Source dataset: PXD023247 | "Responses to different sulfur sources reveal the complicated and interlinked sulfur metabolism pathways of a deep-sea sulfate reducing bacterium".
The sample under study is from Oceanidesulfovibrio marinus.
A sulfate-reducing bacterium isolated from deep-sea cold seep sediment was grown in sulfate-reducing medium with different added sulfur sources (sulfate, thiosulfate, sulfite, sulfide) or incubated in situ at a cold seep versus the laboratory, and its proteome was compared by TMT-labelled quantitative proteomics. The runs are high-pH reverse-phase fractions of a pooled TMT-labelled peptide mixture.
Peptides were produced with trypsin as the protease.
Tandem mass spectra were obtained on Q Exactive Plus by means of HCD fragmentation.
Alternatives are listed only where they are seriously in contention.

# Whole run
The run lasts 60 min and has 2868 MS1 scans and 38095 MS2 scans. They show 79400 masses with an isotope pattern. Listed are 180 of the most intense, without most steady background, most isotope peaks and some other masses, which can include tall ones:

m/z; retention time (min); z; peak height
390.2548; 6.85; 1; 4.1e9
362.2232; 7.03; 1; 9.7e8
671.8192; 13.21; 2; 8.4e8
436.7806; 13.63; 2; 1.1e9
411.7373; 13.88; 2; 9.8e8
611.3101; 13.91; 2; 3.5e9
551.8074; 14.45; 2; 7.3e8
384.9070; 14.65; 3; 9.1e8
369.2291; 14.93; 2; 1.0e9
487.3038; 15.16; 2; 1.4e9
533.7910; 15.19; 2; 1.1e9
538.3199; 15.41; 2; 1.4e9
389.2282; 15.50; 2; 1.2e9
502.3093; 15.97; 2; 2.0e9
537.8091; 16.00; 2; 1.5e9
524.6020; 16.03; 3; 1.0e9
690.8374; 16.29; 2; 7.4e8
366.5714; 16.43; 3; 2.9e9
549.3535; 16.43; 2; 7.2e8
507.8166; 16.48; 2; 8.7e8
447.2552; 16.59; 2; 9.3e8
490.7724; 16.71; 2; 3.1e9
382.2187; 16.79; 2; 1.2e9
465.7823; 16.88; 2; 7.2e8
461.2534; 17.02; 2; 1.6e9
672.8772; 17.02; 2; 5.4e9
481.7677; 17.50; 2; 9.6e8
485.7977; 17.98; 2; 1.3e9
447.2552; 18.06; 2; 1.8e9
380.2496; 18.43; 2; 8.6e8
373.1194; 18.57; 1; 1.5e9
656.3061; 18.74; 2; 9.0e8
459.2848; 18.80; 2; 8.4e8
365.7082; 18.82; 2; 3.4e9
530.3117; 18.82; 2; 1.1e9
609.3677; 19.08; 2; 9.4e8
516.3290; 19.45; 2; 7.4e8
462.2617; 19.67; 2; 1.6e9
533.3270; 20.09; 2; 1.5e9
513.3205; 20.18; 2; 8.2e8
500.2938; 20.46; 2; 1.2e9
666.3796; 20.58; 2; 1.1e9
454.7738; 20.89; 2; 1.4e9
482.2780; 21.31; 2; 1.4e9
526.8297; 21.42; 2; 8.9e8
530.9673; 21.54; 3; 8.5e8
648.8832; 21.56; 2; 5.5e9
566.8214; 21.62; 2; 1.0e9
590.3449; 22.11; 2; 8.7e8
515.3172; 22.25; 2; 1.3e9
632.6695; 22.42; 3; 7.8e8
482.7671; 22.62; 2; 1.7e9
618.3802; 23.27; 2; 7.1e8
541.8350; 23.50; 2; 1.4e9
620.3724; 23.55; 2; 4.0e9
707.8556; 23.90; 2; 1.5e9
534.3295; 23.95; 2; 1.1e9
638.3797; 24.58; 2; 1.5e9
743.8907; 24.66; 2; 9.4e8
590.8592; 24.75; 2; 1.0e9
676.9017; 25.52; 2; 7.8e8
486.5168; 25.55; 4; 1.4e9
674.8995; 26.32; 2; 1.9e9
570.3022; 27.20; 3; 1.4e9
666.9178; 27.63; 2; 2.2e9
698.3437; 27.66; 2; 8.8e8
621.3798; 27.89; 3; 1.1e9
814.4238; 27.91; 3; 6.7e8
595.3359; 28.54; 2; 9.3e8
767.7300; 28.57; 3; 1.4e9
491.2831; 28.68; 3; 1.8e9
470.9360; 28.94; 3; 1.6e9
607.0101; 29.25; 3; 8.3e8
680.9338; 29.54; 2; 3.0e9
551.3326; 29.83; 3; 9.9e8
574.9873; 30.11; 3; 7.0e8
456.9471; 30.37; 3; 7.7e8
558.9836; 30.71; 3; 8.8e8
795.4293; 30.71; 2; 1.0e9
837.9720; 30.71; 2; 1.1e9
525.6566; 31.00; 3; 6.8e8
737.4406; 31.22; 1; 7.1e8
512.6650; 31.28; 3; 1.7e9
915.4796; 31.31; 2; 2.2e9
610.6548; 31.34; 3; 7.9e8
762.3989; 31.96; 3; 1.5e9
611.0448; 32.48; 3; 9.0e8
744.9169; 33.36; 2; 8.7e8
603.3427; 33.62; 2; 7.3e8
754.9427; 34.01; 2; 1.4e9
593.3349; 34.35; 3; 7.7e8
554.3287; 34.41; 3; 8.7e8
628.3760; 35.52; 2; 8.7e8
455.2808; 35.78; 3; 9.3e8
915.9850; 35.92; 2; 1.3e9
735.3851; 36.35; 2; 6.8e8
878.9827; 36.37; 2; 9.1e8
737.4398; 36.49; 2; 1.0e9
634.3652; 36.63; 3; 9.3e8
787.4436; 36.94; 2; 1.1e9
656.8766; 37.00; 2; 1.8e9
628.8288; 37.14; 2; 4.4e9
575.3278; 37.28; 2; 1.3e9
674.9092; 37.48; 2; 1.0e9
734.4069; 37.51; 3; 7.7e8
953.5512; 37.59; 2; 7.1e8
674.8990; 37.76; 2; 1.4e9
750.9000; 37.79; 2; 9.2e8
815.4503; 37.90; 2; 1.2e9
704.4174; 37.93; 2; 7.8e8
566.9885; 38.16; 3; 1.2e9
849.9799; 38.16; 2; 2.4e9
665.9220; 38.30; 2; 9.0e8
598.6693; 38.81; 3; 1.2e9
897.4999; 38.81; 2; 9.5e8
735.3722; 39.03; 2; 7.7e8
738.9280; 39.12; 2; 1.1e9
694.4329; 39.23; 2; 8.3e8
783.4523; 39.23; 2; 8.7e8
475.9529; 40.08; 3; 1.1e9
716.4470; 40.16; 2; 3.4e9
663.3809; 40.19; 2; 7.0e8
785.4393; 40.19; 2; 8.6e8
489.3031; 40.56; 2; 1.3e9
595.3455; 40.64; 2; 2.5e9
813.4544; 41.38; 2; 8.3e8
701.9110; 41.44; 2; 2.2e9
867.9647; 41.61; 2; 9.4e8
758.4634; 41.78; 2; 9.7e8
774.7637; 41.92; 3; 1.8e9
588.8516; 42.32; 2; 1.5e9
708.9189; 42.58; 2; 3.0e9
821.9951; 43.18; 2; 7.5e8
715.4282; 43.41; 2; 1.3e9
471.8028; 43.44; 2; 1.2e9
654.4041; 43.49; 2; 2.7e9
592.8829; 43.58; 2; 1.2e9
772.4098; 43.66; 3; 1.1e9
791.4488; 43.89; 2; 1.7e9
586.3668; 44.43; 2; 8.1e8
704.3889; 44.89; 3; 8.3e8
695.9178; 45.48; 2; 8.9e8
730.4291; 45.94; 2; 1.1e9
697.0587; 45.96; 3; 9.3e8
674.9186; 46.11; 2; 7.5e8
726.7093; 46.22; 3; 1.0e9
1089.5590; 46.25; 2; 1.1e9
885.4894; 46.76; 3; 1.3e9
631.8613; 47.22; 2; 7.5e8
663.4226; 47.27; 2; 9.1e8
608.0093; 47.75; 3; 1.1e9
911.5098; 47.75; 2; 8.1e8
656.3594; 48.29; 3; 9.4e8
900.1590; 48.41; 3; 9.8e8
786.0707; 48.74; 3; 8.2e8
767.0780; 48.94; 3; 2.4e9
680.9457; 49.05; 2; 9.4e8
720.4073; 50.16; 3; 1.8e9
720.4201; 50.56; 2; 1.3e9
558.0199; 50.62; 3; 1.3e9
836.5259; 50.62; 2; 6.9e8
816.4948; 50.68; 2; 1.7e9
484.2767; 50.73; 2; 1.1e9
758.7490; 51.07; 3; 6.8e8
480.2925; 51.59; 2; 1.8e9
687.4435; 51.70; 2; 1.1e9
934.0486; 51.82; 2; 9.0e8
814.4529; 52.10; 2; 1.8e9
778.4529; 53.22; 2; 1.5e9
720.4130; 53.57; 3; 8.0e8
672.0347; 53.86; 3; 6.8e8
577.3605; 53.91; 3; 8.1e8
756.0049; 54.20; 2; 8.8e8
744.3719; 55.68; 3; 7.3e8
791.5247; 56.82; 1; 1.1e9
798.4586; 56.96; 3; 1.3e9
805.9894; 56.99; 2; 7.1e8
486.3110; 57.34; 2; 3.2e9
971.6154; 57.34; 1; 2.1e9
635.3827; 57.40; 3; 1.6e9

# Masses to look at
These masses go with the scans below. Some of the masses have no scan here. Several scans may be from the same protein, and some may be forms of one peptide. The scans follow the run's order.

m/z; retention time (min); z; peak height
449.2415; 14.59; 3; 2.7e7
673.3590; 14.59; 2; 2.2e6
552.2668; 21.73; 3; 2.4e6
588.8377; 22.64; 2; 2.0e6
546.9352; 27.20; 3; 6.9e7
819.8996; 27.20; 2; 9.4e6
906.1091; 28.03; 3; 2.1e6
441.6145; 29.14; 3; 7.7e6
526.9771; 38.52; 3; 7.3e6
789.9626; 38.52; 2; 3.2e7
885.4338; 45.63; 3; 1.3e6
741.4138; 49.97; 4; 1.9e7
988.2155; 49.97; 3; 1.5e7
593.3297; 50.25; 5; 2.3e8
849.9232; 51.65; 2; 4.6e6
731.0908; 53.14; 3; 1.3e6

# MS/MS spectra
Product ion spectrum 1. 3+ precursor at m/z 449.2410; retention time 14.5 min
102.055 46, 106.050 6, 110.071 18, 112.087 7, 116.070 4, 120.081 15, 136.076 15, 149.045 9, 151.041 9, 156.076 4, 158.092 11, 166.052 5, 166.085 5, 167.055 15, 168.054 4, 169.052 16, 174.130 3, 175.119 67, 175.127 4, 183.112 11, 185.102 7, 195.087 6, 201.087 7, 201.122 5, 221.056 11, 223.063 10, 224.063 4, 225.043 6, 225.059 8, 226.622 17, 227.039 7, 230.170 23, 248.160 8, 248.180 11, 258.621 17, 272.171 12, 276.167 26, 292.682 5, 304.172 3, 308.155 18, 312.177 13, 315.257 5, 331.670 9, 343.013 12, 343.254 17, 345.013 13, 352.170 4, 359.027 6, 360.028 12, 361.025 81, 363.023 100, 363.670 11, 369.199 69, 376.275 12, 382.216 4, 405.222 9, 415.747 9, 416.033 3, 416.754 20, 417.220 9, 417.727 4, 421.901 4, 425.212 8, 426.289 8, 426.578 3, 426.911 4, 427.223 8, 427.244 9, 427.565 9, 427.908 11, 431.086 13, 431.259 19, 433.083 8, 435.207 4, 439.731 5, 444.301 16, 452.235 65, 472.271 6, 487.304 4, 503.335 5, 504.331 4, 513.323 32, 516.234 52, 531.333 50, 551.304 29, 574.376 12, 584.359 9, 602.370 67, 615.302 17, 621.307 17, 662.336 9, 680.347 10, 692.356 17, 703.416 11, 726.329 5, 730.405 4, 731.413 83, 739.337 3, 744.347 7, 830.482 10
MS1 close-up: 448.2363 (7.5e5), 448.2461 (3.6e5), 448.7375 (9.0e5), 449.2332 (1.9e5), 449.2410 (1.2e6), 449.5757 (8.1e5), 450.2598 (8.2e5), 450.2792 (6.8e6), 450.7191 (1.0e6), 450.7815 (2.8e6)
Top candidate: (tmt)-LTSAEVM(ox)GHR
Confidence in the match: 99%
Other possibilities: none found
Source protein: D-galactarate dehydratase (DQK91_14340, A0A6P1ZDD1)
Peak identities:
102.055  immonium E
110.071  immonium H
112.087  immonium R-NH3
158.092  y1-NH3
175.119  y1
185.102  y3 2+
226.622  y4-CH4SO 2+
230.170  tag ion
258.621  y4 2+
308.155  y5 2+
312.177  y2
315.257  a1
343.254  b1
352.170  y3-NH3
363.670  y6-H2O 2+
369.199  y3
426.289  b2-H2O
427.908  p-CH4SO 3+
444.301  b2
452.235  y4-CH4SO
503.335  a3
513.323  b3-H2O
516.234  y4
531.333  b3
551.304  y5-CH4SO
574.376  a4
584.359  b4-H2O
602.370  b4
615.302  y5
680.347  y6-CH4SO
703.416  a5
726.329  y6-H2O
731.413  b5
744.347  y6
830.482  b6

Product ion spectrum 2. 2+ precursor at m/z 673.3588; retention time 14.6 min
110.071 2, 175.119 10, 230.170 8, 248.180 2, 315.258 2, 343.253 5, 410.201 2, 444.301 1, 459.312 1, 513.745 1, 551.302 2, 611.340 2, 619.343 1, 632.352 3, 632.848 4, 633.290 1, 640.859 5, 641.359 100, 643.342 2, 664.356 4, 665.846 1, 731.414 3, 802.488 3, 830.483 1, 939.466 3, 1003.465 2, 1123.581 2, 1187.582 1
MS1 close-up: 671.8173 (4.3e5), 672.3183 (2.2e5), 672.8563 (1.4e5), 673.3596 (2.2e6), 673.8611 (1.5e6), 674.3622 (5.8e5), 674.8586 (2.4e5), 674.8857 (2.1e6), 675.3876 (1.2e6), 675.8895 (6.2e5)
Same neutral mass as scan 1, in a different charge state and at about the same time. Shared peaks include scan 1's b1, b2, b5, b6 and y1.
Top candidate: (tmt)-LTSAEVM(ox)GHR
Confidence in the match: 99%
Other possibilities: none found
Source protein: D-galactarate dehydratase (DQK91_14340, A0A6P1ZDD1)
Peak identities:
110.071  immonium H
175.119  y1
230.170  tag ion
315.258  a1
343.253  b1
444.301  b2
551.302  y5-CH4SO
641.359  p-CH4SO 2+
664.356  p-H2O 2+
731.414  b5
802.488  a6
830.483  b6
939.466  y9-CH4SO
1003.465  y9

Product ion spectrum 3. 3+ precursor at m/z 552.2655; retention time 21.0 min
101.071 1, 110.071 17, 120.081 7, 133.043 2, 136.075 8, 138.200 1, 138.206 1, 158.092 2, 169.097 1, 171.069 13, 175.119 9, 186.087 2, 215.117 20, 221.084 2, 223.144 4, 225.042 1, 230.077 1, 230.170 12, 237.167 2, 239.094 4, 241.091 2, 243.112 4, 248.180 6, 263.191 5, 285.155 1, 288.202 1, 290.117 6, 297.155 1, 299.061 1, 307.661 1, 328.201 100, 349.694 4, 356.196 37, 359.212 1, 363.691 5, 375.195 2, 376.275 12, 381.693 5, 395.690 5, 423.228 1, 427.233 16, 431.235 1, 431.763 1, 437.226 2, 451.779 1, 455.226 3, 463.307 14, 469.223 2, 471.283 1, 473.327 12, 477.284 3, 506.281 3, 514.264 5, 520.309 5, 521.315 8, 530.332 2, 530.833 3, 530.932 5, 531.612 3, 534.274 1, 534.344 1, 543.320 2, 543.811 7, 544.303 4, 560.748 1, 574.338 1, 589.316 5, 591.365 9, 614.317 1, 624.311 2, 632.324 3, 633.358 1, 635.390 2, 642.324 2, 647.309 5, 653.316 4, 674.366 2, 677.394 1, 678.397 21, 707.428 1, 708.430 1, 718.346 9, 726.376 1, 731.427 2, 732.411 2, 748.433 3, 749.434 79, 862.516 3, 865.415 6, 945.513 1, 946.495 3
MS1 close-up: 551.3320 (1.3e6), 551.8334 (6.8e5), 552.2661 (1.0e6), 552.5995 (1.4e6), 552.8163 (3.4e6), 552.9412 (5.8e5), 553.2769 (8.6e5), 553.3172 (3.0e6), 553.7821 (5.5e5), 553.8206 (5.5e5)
Top candidate: (tmt)-EFM(ox)HFASEQQR
Confidence in the match: 90%
Other possibilities: none found
Source protein: D-galactarate dehydratase (DQK91_14340, A0A6P1ZDD1)
Peak identities:
101.071  immonium Q
110.071  immonium H
120.081  immonium F
158.092  y1-NH3
175.119  y1
230.170  tag ion
359.212  b1
395.690  b4 2+
431.235  y3
469.223  b5 2+
506.281  b2
530.932  p-CH4SO 3+
589.316  b3-CH4SO
647.309  y5
653.316  b3
718.346  y6
726.376  b4-CH4SO
865.415  y7

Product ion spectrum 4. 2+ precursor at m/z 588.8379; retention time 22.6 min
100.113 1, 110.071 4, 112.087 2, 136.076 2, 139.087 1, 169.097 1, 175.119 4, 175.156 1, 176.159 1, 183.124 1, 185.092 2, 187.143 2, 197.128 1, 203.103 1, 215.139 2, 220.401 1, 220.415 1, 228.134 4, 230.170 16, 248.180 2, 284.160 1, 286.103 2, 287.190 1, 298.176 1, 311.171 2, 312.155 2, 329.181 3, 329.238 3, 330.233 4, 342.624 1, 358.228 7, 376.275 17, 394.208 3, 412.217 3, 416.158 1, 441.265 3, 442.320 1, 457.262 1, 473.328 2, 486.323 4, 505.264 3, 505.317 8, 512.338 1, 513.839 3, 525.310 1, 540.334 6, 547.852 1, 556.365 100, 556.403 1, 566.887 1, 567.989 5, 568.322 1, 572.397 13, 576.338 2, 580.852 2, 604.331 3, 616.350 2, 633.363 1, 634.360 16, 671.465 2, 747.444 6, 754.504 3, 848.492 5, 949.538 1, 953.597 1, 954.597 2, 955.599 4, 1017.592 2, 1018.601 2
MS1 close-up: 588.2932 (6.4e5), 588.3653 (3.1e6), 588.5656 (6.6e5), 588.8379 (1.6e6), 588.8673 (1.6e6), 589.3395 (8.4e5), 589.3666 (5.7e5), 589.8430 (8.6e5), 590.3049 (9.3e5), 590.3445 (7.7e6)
Top candidate: GGLTTIEEK(tmt)
Confidence in the match: 99%
Other possibilities: none found
Source protein: D-galactarate dehydratase (DQK91_14340, A0A6P1ZDD1)
Peak identities:
228.134  b3
230.170  tag ion
311.171  b4-H2O
329.181  b4
376.275  y1
412.217  b5-H2O
505.317  y2
616.350  y3-H2O
634.360  y3
747.444  y4
848.492  y5
949.538  y6

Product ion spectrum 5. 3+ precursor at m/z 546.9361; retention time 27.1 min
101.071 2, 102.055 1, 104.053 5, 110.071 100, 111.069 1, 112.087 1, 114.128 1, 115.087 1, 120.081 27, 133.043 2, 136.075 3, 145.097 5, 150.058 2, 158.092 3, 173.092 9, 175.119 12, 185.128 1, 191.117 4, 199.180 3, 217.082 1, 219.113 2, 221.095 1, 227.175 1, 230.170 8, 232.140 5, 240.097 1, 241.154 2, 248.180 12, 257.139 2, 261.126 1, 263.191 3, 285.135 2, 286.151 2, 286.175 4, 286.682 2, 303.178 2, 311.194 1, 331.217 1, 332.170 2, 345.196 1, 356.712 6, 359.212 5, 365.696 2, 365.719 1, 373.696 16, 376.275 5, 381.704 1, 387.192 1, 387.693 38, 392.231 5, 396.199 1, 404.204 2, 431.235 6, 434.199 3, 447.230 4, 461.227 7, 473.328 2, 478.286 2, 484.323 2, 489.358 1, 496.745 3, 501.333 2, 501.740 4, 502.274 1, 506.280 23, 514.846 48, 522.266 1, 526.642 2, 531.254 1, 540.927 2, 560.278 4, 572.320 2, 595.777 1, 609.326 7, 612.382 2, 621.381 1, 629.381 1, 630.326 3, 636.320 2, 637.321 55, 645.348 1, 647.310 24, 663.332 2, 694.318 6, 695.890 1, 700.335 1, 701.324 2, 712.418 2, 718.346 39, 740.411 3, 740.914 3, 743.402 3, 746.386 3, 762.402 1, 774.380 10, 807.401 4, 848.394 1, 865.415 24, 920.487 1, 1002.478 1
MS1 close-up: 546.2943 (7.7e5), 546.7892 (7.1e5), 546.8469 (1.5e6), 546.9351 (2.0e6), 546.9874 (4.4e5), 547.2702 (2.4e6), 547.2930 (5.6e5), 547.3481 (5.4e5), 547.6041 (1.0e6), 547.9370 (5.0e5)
Relative to scan 3, the neutral mass is about 15.99 Da lighter. Shared peaks include that scan's b1, b2, y1, y3, y5, y6 and y7. Moved by the same mass, divided by the ion's charge: that scan's b3 to 637.321, b4 2+ to 387.693, b5 2+ to 461.227.
Top candidate: (tmt)-EFMHFASEQQR
Confidence in the match: 99%
Other possibilities: none found
Source protein: D-galactarate dehydratase (DQK91_14340, A0A6P1ZDD1)
Peak identities:
101.071  immonium Q
102.055  immonium E
104.053  immonium M
110.071  immonium H
112.087  immonium R-NH3
120.081  immonium F
158.092  y1-NH3
175.119  y1
191.117  internal FA-CO
217.082  internal SE
219.113  internal FA
230.170  tag ion
257.139  internal HF-CO
285.135  internal HF
286.151  y2-NH3
303.178  y2
331.217  a1
359.212  b1
387.693  b4 2+
431.235  y3
461.227  b5 2+
478.286  a2
496.745  b6 2+
501.740  y8 2+
506.280  b2
531.254  b7-H2O 2+
540.927  p-H2O 3+
560.278  y4
595.777  b8-H2O 2+
609.326  a3
637.321  b3
647.310  y5
700.335  y6-H2O
701.324  y6-NH3
718.346  y6
746.386  a4
774.380  b4
848.394  y7-NH3
865.415  y7
1002.478  y8

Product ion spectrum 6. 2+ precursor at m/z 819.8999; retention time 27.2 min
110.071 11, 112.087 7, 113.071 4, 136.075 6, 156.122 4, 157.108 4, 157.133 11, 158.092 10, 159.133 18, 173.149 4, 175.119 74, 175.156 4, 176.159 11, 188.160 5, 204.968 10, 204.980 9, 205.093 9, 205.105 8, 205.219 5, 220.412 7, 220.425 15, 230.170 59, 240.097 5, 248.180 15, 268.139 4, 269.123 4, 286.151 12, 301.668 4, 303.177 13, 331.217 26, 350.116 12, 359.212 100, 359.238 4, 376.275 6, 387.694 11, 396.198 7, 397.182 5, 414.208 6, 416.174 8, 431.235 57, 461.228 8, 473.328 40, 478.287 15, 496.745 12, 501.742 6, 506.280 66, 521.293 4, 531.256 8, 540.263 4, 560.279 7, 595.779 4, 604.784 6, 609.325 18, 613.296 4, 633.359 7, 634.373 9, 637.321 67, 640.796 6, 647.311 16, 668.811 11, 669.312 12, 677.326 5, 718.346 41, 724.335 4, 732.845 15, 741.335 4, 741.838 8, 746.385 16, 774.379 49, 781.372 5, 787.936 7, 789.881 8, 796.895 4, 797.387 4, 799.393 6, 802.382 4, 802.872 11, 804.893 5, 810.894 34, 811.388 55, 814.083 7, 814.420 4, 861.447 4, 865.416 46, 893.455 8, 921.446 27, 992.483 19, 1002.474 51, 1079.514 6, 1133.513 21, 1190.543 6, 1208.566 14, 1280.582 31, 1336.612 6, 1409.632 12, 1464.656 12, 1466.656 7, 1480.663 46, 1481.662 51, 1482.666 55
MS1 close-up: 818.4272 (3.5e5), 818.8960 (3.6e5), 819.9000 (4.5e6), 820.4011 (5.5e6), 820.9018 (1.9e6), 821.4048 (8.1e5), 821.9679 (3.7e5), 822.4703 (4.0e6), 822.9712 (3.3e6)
The same neutral mass as scan 5, in a different charge state and at about the same time. Shared peaks include scan 5's y2, y3, y4, y5, y6, y7, y8 and y8 2+.
Top candidate: (tmt)-EFMHFASEQQR
Confidence in the match: 99%
Other possibilities: none found
Source protein: D-galactarate dehydratase (DQK91_14340, A0A6P1ZDD1)
Peak identities:
110.071  immonium H
112.087  immonium R-NH3
157.108  y1-H2O
158.092  y1-NH3
175.119  y1
230.170  tag ion
286.151  y2-NH3
303.177  y2
331.217  a1
359.212  b1
414.208  y3-NH3
416.174  internal FMH
431.235  y3
461.228  b5 2+
478.287  a2
496.745  b6 2+
501.742  y8 2+
506.280  b2
531.256  b7-H2O 2+
540.263  b7 2+
560.279  y4
595.779  b8-H2O 2+
604.784  b8 2+
609.325  a3
637.321  b3
640.796  y10 2+
647.311  y5
668.811  b9 2+
669.312  b9 2+ isotope
718.346  y6
724.335  b10-NH3 2+
732.845  b10 2+
746.385  a4
774.379  b4
810.894  p-H2O 2+
811.388  p-NH3 2+
865.416  y7
893.455  a5
921.446  b5
992.483  b6
1002.474  y8
1079.514  b7
1133.513  y9
1190.543  b8-H2O
1208.566  b8
1280.582  y10
1336.612  b9

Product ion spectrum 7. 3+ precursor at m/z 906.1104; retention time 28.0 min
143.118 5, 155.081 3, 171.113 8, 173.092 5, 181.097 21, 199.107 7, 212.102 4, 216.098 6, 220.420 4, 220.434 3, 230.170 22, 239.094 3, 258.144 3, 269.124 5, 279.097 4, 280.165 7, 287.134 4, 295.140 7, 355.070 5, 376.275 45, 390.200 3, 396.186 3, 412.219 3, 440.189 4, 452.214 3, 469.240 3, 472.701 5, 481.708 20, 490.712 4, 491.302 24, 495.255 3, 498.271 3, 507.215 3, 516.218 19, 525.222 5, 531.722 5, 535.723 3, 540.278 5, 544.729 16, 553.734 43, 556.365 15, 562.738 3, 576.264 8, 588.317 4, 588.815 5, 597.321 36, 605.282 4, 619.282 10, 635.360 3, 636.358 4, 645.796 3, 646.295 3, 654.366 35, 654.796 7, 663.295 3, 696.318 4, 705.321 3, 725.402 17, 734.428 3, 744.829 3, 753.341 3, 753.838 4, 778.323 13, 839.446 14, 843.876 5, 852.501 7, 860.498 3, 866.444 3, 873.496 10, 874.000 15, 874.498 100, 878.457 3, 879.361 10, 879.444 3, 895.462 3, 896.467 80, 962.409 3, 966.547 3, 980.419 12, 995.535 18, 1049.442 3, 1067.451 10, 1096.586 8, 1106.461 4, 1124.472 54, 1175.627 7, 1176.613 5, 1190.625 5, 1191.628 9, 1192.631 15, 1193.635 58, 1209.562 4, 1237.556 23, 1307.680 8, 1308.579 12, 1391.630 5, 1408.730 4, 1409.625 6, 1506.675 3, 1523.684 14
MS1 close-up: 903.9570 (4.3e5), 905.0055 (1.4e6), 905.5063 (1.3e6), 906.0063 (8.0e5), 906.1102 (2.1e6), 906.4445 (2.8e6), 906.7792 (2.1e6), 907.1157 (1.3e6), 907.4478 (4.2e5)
Top candidate: (tmt)-C(cam)GESDTTSGIATNPTVGNAYDK(tmt)
Confidence in the match: 99%
Other possibilities: none found
Source protein: D-galactarate dehydratase (DQK91_14340, A0A6P1ZDD1)
Peak identities:
143.118  internal GI-CO
155.081  internal AT-H2O
171.113  internal GI
173.092  internal AT
181.097  internal PT-H2O
199.107  internal PT
212.102  internal NP
216.098  internal TN
230.170  tag ion
258.144  internal SGI
269.124  internal ATN-H2O
279.097  internal YD
287.134  internal ATN
376.275  y1
390.200  b1
412.219  internal NPTV
469.240  internal PTVGN
491.302  y2
498.271  y7 2+
540.278  y8-NH3 2+
576.264  b3
588.317  y9-H2O 2+
588.815  y9-H2O 2+ isotope
597.321  y9 2+
636.358  y3-H2O
654.366  y3
663.295  b4
725.402  y4
778.323  b5
839.446  y5
878.457  y6-H2O
879.444  y6-NH3
896.467  y6
962.409  b7-H2O
980.419  b7
995.535  y7
1049.442  b8-H2O
1067.451  b8
1096.586  y8
1106.461  b9-H2O
1124.472  b9
1175.627  y9-H2O
1176.613  y9-NH3
1193.635  y9
1209.562  a10
1237.556  b10
1307.680  y10
1391.630  b12-H2O
1408.730  y11
1523.684  b13

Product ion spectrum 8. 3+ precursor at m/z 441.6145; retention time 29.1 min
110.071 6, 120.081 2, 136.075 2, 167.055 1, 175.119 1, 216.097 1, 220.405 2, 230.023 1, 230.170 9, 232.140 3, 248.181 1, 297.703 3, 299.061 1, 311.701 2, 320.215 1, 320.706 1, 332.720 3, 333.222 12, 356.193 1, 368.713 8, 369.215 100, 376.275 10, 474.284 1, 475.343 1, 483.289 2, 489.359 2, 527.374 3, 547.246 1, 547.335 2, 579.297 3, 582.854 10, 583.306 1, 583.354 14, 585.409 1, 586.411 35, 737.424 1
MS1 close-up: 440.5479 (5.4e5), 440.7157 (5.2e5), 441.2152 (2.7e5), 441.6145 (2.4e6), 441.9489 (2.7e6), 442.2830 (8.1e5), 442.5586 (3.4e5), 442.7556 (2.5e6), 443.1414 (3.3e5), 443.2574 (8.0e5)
Top candidate: unidentified

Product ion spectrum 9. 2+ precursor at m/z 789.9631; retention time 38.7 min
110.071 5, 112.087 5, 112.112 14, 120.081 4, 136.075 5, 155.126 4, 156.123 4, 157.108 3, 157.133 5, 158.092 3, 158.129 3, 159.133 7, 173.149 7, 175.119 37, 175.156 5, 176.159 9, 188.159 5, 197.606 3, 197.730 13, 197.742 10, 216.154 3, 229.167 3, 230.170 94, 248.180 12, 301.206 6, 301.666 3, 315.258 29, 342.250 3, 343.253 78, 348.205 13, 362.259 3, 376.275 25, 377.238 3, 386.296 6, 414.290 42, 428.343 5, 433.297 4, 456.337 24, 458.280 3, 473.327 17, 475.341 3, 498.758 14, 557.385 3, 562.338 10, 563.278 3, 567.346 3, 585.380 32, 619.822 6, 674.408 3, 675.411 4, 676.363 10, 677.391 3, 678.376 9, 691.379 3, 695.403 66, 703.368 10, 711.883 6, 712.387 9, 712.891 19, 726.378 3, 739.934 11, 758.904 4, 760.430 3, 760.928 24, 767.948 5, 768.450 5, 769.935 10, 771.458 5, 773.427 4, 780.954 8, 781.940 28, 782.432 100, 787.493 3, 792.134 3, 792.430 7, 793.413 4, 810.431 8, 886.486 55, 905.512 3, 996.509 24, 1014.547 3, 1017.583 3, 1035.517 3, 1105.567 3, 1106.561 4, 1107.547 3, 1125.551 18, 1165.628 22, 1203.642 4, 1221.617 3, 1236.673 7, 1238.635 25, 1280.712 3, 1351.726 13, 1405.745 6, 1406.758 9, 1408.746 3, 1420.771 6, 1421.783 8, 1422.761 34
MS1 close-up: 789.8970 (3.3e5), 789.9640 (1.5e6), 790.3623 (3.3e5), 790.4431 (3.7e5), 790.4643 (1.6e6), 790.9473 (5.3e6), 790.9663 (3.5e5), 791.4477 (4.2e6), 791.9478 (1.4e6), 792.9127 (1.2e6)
Top candidate: (tmt)-LAPYLTEGEK(tmt)
Confidence in the match: 98%
Other possibilities: none found
Source protein: tRNA pseudouridine synthase B (truB, A0ABX6NL40)
Peak identities:
136.075  immonium Y
230.170  tag ion
315.258  a1
343.253  b1
376.275  y1
386.296  a2
414.290  b2
562.338  y3
674.408  b4
691.379  y4
780.954  p-H2O 2+
787.493  b5
792.430  y5
905.512  y6
1017.583  b7
1165.628  y8
1203.642  b9
1236.673  y9

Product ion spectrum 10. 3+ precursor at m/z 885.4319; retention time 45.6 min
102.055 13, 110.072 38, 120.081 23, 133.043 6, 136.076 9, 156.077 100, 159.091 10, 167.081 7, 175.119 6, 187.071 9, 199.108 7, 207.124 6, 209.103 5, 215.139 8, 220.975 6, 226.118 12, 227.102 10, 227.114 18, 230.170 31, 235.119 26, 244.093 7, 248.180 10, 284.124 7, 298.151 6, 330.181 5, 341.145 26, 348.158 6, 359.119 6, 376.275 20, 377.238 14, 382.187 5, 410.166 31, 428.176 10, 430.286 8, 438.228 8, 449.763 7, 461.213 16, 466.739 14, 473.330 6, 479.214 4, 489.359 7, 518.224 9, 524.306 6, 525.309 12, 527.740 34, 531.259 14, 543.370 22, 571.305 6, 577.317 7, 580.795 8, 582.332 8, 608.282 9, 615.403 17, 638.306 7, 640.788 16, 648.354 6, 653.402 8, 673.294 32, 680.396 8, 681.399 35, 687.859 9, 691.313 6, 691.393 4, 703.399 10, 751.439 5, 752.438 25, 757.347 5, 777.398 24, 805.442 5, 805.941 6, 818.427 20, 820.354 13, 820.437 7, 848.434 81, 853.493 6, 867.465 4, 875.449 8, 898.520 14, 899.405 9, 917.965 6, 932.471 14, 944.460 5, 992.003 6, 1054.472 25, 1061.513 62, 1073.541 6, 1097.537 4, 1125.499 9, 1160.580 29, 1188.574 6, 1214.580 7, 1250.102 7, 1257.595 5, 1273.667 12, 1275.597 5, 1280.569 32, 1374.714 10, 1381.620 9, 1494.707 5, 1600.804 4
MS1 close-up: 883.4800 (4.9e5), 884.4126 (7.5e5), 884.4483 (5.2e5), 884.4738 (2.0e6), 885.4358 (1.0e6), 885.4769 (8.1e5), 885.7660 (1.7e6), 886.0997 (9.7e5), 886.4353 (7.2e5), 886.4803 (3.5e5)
Top candidate: (tmt)-SLLC(cam)DGGEVLTPEPHFPDYAAH
Confidence in the match: 99%
Other possibilities: none found
Source protein: Aminotransferase (E8L03_07495, A0ABX6NGE0)
Peak identities:
102.055  immonium E
110.072  immonium H
120.081  immonium F
133.043  immonium C(cam)
136.076  immonium Y
156.077  y1
187.071  internal GE
199.108  internal TP
207.124  internal PH-CO
209.103  y2-H2O
215.139  internal LT
227.102  internal PE
227.114  y2
230.170  tag ion
235.119  internal PH
244.093  internal GGE
298.151  y3
359.119  internal DGGE
382.187  internal PHF
430.286  b2
461.213  y4
479.214  y8 2+
518.224  internal PDYAA
527.740  y9 2+
543.370  b3
608.282  internal PEPHF
640.788  y11 2+
673.294  y6
691.313  y12 2+
703.399  b4
818.427  b5
820.354  y7
875.449  b6
917.965  b15 2+
932.471  b7
1054.472  y9
1061.513  b8
1097.537  b18 2+
1160.580  b9
1214.580  b20 2+
1250.102  b21 2+
1273.667  b10
1280.569  y11
1374.714  b11
1381.620  y12
1494.707  y13
1600.804  b13

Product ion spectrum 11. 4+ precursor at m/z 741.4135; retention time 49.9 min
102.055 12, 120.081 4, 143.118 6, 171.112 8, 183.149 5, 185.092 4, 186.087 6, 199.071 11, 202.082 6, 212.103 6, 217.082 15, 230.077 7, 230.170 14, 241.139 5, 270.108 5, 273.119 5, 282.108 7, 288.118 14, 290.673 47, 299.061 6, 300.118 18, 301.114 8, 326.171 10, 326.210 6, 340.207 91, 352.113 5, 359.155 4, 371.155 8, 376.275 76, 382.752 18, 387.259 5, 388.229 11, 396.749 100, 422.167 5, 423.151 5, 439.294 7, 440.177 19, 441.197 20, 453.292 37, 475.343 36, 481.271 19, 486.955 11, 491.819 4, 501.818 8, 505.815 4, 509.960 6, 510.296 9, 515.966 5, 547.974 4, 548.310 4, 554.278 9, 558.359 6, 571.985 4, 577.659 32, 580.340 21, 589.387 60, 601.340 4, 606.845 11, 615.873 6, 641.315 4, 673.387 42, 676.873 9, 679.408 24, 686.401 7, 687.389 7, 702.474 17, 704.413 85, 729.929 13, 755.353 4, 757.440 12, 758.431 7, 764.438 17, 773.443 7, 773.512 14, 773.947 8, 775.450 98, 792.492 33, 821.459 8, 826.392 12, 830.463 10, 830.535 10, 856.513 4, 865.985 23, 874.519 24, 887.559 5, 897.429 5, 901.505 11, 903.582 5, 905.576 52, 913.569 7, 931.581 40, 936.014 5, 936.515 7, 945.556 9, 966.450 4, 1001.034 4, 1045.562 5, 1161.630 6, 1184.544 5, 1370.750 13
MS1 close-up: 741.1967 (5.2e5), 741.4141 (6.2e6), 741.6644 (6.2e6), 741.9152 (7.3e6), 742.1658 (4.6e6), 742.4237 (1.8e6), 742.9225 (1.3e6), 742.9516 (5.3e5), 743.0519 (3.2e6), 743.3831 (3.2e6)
Top candidate: (tmt)-NHVVILPLDDLSNAASEAVAN(deam)NVK(tmt)
Confidence in the match: 95%
Other possibilities: (tmt)-NHVVILPLDDLSNAASEAVANN(deam)VK(tmt) - 5%
These differ only in where the modification sits.
Source protein: D-galactarate dehydratase (DQK91_14340, A0A6P1ZDD1)
Peak identities, taking the likeliest candidate:
102.055  immonium E
143.118  internal AV-CO
171.112  internal AV
186.087  internal NA
199.071  internal SE-H2O
202.082  internal SN
217.082  internal SE
230.077  internal N(deam)N
230.170  tag ion
241.139  b2 2+
270.108  internal ASE-H2O
273.119  internal SNA
288.118  internal ASE
290.673  b3 2+
301.114  internal AN(deam)N
326.171  internal PLD
340.207  b4 2+
359.155  internal AASE
376.275  y1
388.229  y5 2+
396.749  b5 2+
441.197  internal PLDD
453.292  b6 2+
475.343  y2
481.271  b2
501.818  b7 2+
554.278  internal PLDDL
558.359  b8 2+
580.340  b3
589.387  y3
615.873  b9 2+
641.315  internal PLDDLS
673.387  b10 2+
679.408  b4
686.401  y4-H2O
687.389  y4-NH3
704.413  y4
729.929  b11 2+
758.431  y5-NH3
764.438  b12-H2O 2+
773.443  b12 2+
773.947  b12 2+ isotope
775.450  y5
792.492  b5
821.459  b13-H2O 2+
830.463  b13 2+
865.985  b14 2+
874.519  y6
887.559  b6-H2O
901.505  b15 2+
905.576  b6
936.014  b16-H2O 2+
936.515  b16-H2O 2+ isotope
945.556  y7
1001.034  b17-NH3 2+
1161.630  y9

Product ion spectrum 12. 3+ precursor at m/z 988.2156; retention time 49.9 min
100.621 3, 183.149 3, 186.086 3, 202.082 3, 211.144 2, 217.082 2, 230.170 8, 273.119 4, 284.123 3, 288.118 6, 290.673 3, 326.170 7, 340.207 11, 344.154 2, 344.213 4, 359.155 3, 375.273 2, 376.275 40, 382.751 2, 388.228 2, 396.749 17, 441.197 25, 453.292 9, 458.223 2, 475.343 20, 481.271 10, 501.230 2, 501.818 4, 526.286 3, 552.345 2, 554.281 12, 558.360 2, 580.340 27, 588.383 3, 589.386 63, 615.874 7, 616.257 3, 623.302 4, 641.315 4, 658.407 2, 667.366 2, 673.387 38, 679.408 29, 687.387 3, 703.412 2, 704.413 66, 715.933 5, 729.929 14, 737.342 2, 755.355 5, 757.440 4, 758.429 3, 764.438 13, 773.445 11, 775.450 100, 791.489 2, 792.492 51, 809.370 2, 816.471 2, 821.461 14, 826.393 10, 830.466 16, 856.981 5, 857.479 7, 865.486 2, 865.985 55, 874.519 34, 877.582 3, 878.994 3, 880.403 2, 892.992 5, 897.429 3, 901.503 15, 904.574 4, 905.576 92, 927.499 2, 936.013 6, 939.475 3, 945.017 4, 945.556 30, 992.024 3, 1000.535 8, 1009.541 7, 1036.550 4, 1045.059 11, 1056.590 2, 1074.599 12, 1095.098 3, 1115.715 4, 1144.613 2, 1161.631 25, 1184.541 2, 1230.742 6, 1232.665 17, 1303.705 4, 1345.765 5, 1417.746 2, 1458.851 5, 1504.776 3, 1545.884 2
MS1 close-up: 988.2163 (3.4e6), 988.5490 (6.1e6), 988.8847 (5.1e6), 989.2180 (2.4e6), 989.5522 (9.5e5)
Same neutral mass as scan 11, in a different charge state and at about the same time. Recurring here: that scan's y2, y3, y4, y5, y5 2+, y6, y7 and y9.
Top candidate: (tmt)-NHVVILPLDDLSNAASEAVAN(deam)NVK(tmt)
Confidence in the match: 98%
Other possibilities: none found
Source protein: D-galactarate dehydratase (DQK91_14340, A0A6P1ZDD1)
Peak identities:
183.149  internal LP-CO
186.086  internal NA
202.082  internal SN
211.144  internal LP
217.082  internal SE
230.170  tag ion
273.119  internal SNA
288.118  internal ASE
290.673  b3 2+
326.170  internal PLD
340.207  b4 2+
344.154  internal SNAA
344.213  b1
359.155  internal AASE
376.275  y1
388.228  y5 2+
396.749  b5 2+
441.197  internal PLDD
453.292  b6 2+
475.343  y2
481.271  b2
501.818  b7 2+
552.345  a3
554.281  internal PLDDL
558.360  b8 2+
580.340  b3
589.386  y3
615.874  b9 2+
641.315  internal PLDDLS
673.387  b10 2+
679.408  b4
687.387  y4-NH3
704.413  y4
729.929  b11 2+
758.429  y5-NH3
764.438  b12-H2O 2+
773.445  b12 2+
775.450  y5
792.492  b5
821.461  b13-H2O 2+
830.466  b13 2+
856.981  b14-H2O 2+
857.479  b14-H2O 2+ isotope
865.985  b14 2+
874.519  y6
877.582  a6
892.992  b15-NH3 2+
901.503  b15 2+
905.576  b6
936.013  b16-H2O 2+
945.017  b16 2+
945.556  y7
1000.535  b17-H2O 2+
1009.541  b17 2+
1036.550  b18-NH3 2+
1045.059  b18 2+
1056.590  y8-H2O
1074.599  y8
1115.715  b8
1144.613  y9-NH3
1161.631  y9
1230.742  b9
1232.665  y10
1303.705  y11
1345.765  b10
1417.746  y12
1458.851  b11
1504.776  y13
1545.884  b12

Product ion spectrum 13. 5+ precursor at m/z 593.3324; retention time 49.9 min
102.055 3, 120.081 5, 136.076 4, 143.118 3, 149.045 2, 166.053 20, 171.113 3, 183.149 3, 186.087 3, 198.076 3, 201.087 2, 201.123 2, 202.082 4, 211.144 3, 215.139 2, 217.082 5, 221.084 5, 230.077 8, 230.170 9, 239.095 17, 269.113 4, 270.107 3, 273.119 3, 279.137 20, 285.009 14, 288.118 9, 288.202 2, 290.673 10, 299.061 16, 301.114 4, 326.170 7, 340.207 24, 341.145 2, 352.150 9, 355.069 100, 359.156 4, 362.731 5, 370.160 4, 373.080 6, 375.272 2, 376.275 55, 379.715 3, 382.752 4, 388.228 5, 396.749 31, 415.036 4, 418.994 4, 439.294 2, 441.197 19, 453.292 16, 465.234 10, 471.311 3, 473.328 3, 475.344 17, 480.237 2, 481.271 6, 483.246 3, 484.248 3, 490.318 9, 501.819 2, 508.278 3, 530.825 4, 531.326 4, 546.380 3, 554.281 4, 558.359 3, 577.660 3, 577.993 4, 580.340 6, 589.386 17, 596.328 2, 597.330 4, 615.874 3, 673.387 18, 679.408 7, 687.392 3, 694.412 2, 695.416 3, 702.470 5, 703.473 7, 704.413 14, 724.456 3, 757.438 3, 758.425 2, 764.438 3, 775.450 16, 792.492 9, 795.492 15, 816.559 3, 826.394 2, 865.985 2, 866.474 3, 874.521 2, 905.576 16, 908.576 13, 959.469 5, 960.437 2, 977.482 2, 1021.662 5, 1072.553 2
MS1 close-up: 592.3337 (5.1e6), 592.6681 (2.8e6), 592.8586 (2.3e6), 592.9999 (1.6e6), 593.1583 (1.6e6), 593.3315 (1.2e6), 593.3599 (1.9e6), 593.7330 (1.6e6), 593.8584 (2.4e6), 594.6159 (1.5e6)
Same neutral mass as scan 12, in a different charge state and at about the same time. Shared peaks include that scan's b14 2+, y1, y2, y3, y4, y5, y5 2+ and y6.
Top candidate: (tmt)-NHVVILPLDDLSNAASEAVAN(deam)NVK(tmt)
Confidence in the match: 90%
Other possibilities: (tmt)-NHVVILPLDDLSNAASEAVANN(deam)VK(tmt) - 10%
These differ only in where the modification sits.
Source protein: D-galactarate dehydratase (DQK91_14340, A0A6P1ZDD1)
Peak identities, taking the likeliest candidate:
102.055  immonium E
230.170  tag ion
270.107  internal ASE-H2O
273.119  internal SNA
288.118  internal ASE
290.673  b3 2+
301.114  internal AN(deam)N
326.170  internal PLD
340.207  b4 2+
359.156  internal AASE
376.275  y1
379.715  y5-NH3 2+
388.228  y5 2+
396.749  b5 2+
441.197  internal PLDD
453.292  b6 2+
475.344  y2
481.271  b2
501.819  b7 2+
554.281  internal PLDDL
558.359  b8 2+
580.340  b3
589.386  y3
615.874  b9 2+
673.387  b10 2+
679.408  b4
687.392  y4-NH3
704.413  y4
758.425  y5-NH3
764.438  b12-H2O 2+
775.450  y5
792.492  b5
865.985  b14 2+
874.521  y6
905.576  b6

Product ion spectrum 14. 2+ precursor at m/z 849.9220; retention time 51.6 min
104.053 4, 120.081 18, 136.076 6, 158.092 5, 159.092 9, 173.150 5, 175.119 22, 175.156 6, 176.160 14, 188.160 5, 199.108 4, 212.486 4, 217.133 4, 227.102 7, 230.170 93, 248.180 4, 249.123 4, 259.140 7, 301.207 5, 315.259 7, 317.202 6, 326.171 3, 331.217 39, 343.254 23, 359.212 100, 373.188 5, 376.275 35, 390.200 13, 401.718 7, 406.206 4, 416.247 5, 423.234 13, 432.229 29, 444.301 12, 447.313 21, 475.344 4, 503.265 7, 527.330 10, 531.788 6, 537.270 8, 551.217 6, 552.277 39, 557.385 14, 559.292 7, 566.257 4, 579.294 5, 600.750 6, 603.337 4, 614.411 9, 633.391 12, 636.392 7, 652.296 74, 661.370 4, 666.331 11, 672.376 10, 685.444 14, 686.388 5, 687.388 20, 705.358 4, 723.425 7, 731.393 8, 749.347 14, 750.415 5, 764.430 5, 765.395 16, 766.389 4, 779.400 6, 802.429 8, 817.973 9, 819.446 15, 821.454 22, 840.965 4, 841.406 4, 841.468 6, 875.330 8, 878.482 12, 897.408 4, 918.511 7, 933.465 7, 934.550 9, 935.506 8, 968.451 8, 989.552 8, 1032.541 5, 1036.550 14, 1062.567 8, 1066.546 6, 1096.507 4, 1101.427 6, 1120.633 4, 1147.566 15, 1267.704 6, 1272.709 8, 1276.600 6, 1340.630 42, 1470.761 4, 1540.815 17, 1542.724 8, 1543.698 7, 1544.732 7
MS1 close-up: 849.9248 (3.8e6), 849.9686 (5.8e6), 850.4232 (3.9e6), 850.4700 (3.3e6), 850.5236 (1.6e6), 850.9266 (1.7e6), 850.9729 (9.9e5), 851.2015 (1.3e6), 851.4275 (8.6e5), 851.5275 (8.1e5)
Top candidate: (tmt)-EPFQAMVDEFTR
Confidence in the match: 99%
Other possibilities: none found
Source protein: Aminotransferase (E8L03_07495, A0ABX6NGE0)
Peak identities:
104.053  immonium M
120.081  immonium F
158.092  y1-NH3
175.119  y1
230.170  tag ion
259.140  y2-NH3
331.217  a1
359.212  b1
373.188  internal PFQ
406.206  y3-NH3
423.234  y3
552.277  y4
603.337  b3
731.393  b4
749.347  y6-NH3
802.429  b5
841.406  p-NH3 2+
897.408  y7
933.465  b6
968.451  y8
1032.541  b7
1096.507  y9
1147.566  b8
1276.600  b9
1340.630  y11

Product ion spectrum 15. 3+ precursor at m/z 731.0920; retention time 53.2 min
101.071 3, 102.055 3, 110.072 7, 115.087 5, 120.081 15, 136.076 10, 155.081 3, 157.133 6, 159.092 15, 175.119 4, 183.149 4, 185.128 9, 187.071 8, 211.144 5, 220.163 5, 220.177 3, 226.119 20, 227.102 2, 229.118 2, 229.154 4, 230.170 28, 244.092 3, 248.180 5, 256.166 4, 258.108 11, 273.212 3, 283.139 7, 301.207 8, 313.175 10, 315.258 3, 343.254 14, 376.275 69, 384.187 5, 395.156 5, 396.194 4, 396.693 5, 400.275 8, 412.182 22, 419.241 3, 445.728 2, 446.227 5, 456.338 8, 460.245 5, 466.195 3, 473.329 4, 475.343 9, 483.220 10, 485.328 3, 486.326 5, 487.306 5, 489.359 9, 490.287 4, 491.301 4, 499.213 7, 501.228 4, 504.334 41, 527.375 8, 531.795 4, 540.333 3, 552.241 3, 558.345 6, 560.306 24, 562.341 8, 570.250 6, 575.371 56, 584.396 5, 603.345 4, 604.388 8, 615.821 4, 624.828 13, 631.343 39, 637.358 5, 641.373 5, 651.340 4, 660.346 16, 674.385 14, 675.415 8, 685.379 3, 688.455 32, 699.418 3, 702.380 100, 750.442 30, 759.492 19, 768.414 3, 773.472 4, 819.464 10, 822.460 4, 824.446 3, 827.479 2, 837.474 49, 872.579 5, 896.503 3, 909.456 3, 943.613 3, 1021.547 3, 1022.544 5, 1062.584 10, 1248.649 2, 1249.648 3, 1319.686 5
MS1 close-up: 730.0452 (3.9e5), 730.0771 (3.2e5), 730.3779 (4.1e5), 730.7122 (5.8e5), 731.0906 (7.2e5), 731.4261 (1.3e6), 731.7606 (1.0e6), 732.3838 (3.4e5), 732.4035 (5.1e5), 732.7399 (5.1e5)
Top candidate: (tmt)-IM(ox)FLSPQGEALALAQK(tmt)
Confidence in the match: 99%
Other possibilities: none found
Source protein: tRNA pseudouridine synthase B (truB, A0ABX6NL40)
Peak identities:
101.071  immonium Q
102.055  immonium E
120.081  immonium F
230.170  tag ion
256.166  internal ALA
258.108  internal GEA
283.139  internal PQG
315.258  a1
343.254  b1
376.275  y1
412.182  internal PQGE
483.220  internal PQGEA
486.326  y2-H2O
487.306  y2-NH3
490.287  b2
504.334  y2
558.345  y3-NH3
575.371  y3
637.358  b3
688.455  y4
750.442  b4
759.492  y5
773.472  b5-CH4SO
819.464  b5-H2O
837.474  b5
872.579  y6
943.613  y7
1062.584  b7
1248.649  b9
1249.648  b9 isotope
1319.686  b10

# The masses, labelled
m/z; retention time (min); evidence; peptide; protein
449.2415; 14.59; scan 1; (tmt)-LTSAEVM(ox)GHR; D-galactarate dehydratase (A0A6P1ZDD1)
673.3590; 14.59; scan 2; (tmt)-LTSAEVM(ox)GHR; D-galactarate dehydratase (A0A6P1ZDD1)
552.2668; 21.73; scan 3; (tmt)-EFM(ox)HFASEQQR; D-galactarate dehydratase (A0A6P1ZDD1)
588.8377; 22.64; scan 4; GGLTTIEEK(tmt); D-galactarate dehydratase (A0A6P1ZDD1)
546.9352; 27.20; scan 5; (tmt)-EFMHFASEQQR; D-galactarate dehydratase (A0A6P1ZDD1)
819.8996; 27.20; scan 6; (tmt)-EFMHFASEQQR; D-galactarate dehydratase (A0A6P1ZDD1)
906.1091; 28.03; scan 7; (tmt)-C(cam)GESDTTSGIATNPTVGNAYDK(tmt); D-galactarate dehydratase (A0A6P1ZDD1)
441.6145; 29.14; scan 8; not assigned; -
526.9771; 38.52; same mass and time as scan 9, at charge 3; (tmt)-LAPYLTEGEK(tmt); truB
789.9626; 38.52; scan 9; (tmt)-LAPYLTEGEK(tmt); truB
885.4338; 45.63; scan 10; (tmt)-SLLC(cam)DGGEVLTPEPHFPDYAAH; Aminotransferase (A0ABX6NGE0)
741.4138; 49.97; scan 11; (tmt)-NHVVILPLDDLSNAASEAVAN(deam)NVK(tmt) (site uncertain); D-galactarate dehydratase (A0A6P1ZDD1)
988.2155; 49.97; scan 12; (tmt)-NHVVILPLDDLSNAASEAVAN(deam)NVK(tmt); D-galactarate dehydratase (A0A6P1ZDD1)
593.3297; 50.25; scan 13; (tmt)-NHVVILPLDDLSNAASEAVAN(deam)NVK(tmt) (site uncertain); D-galactarate dehydratase (A0A6P1ZDD1)
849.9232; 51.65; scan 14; (tmt)-EPFQAMVDEFTR; Aminotransferase (A0ABX6NGE0)
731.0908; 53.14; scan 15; (tmt)-IM(ox)FLSPQGEALALAQK(tmt); truB

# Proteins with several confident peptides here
- Scans 1, 2, 3, 4, 5, 6, 7, 11, 12 and 13: 5 peptides of D-galactarate dehydratase (DQK91_14340, A0A6P1ZDD1). These scans cover residues 19-42, 126-136, 150-171, 238-246 and 366-375 of its 386 residues.
- Scans 9 and 15: 2 peptides of tRNA pseudouridine synthase B (truB, A0ABX6NL40). These scans cover residues 60-69 and 270-285 of its 303 residues.
- Scans 10 and 14: 2 peptides of Aminotransferase (E8L03_07495, A0ABX6NGE0). These scans cover residues 87-108 and 263-274 of its 369 residues.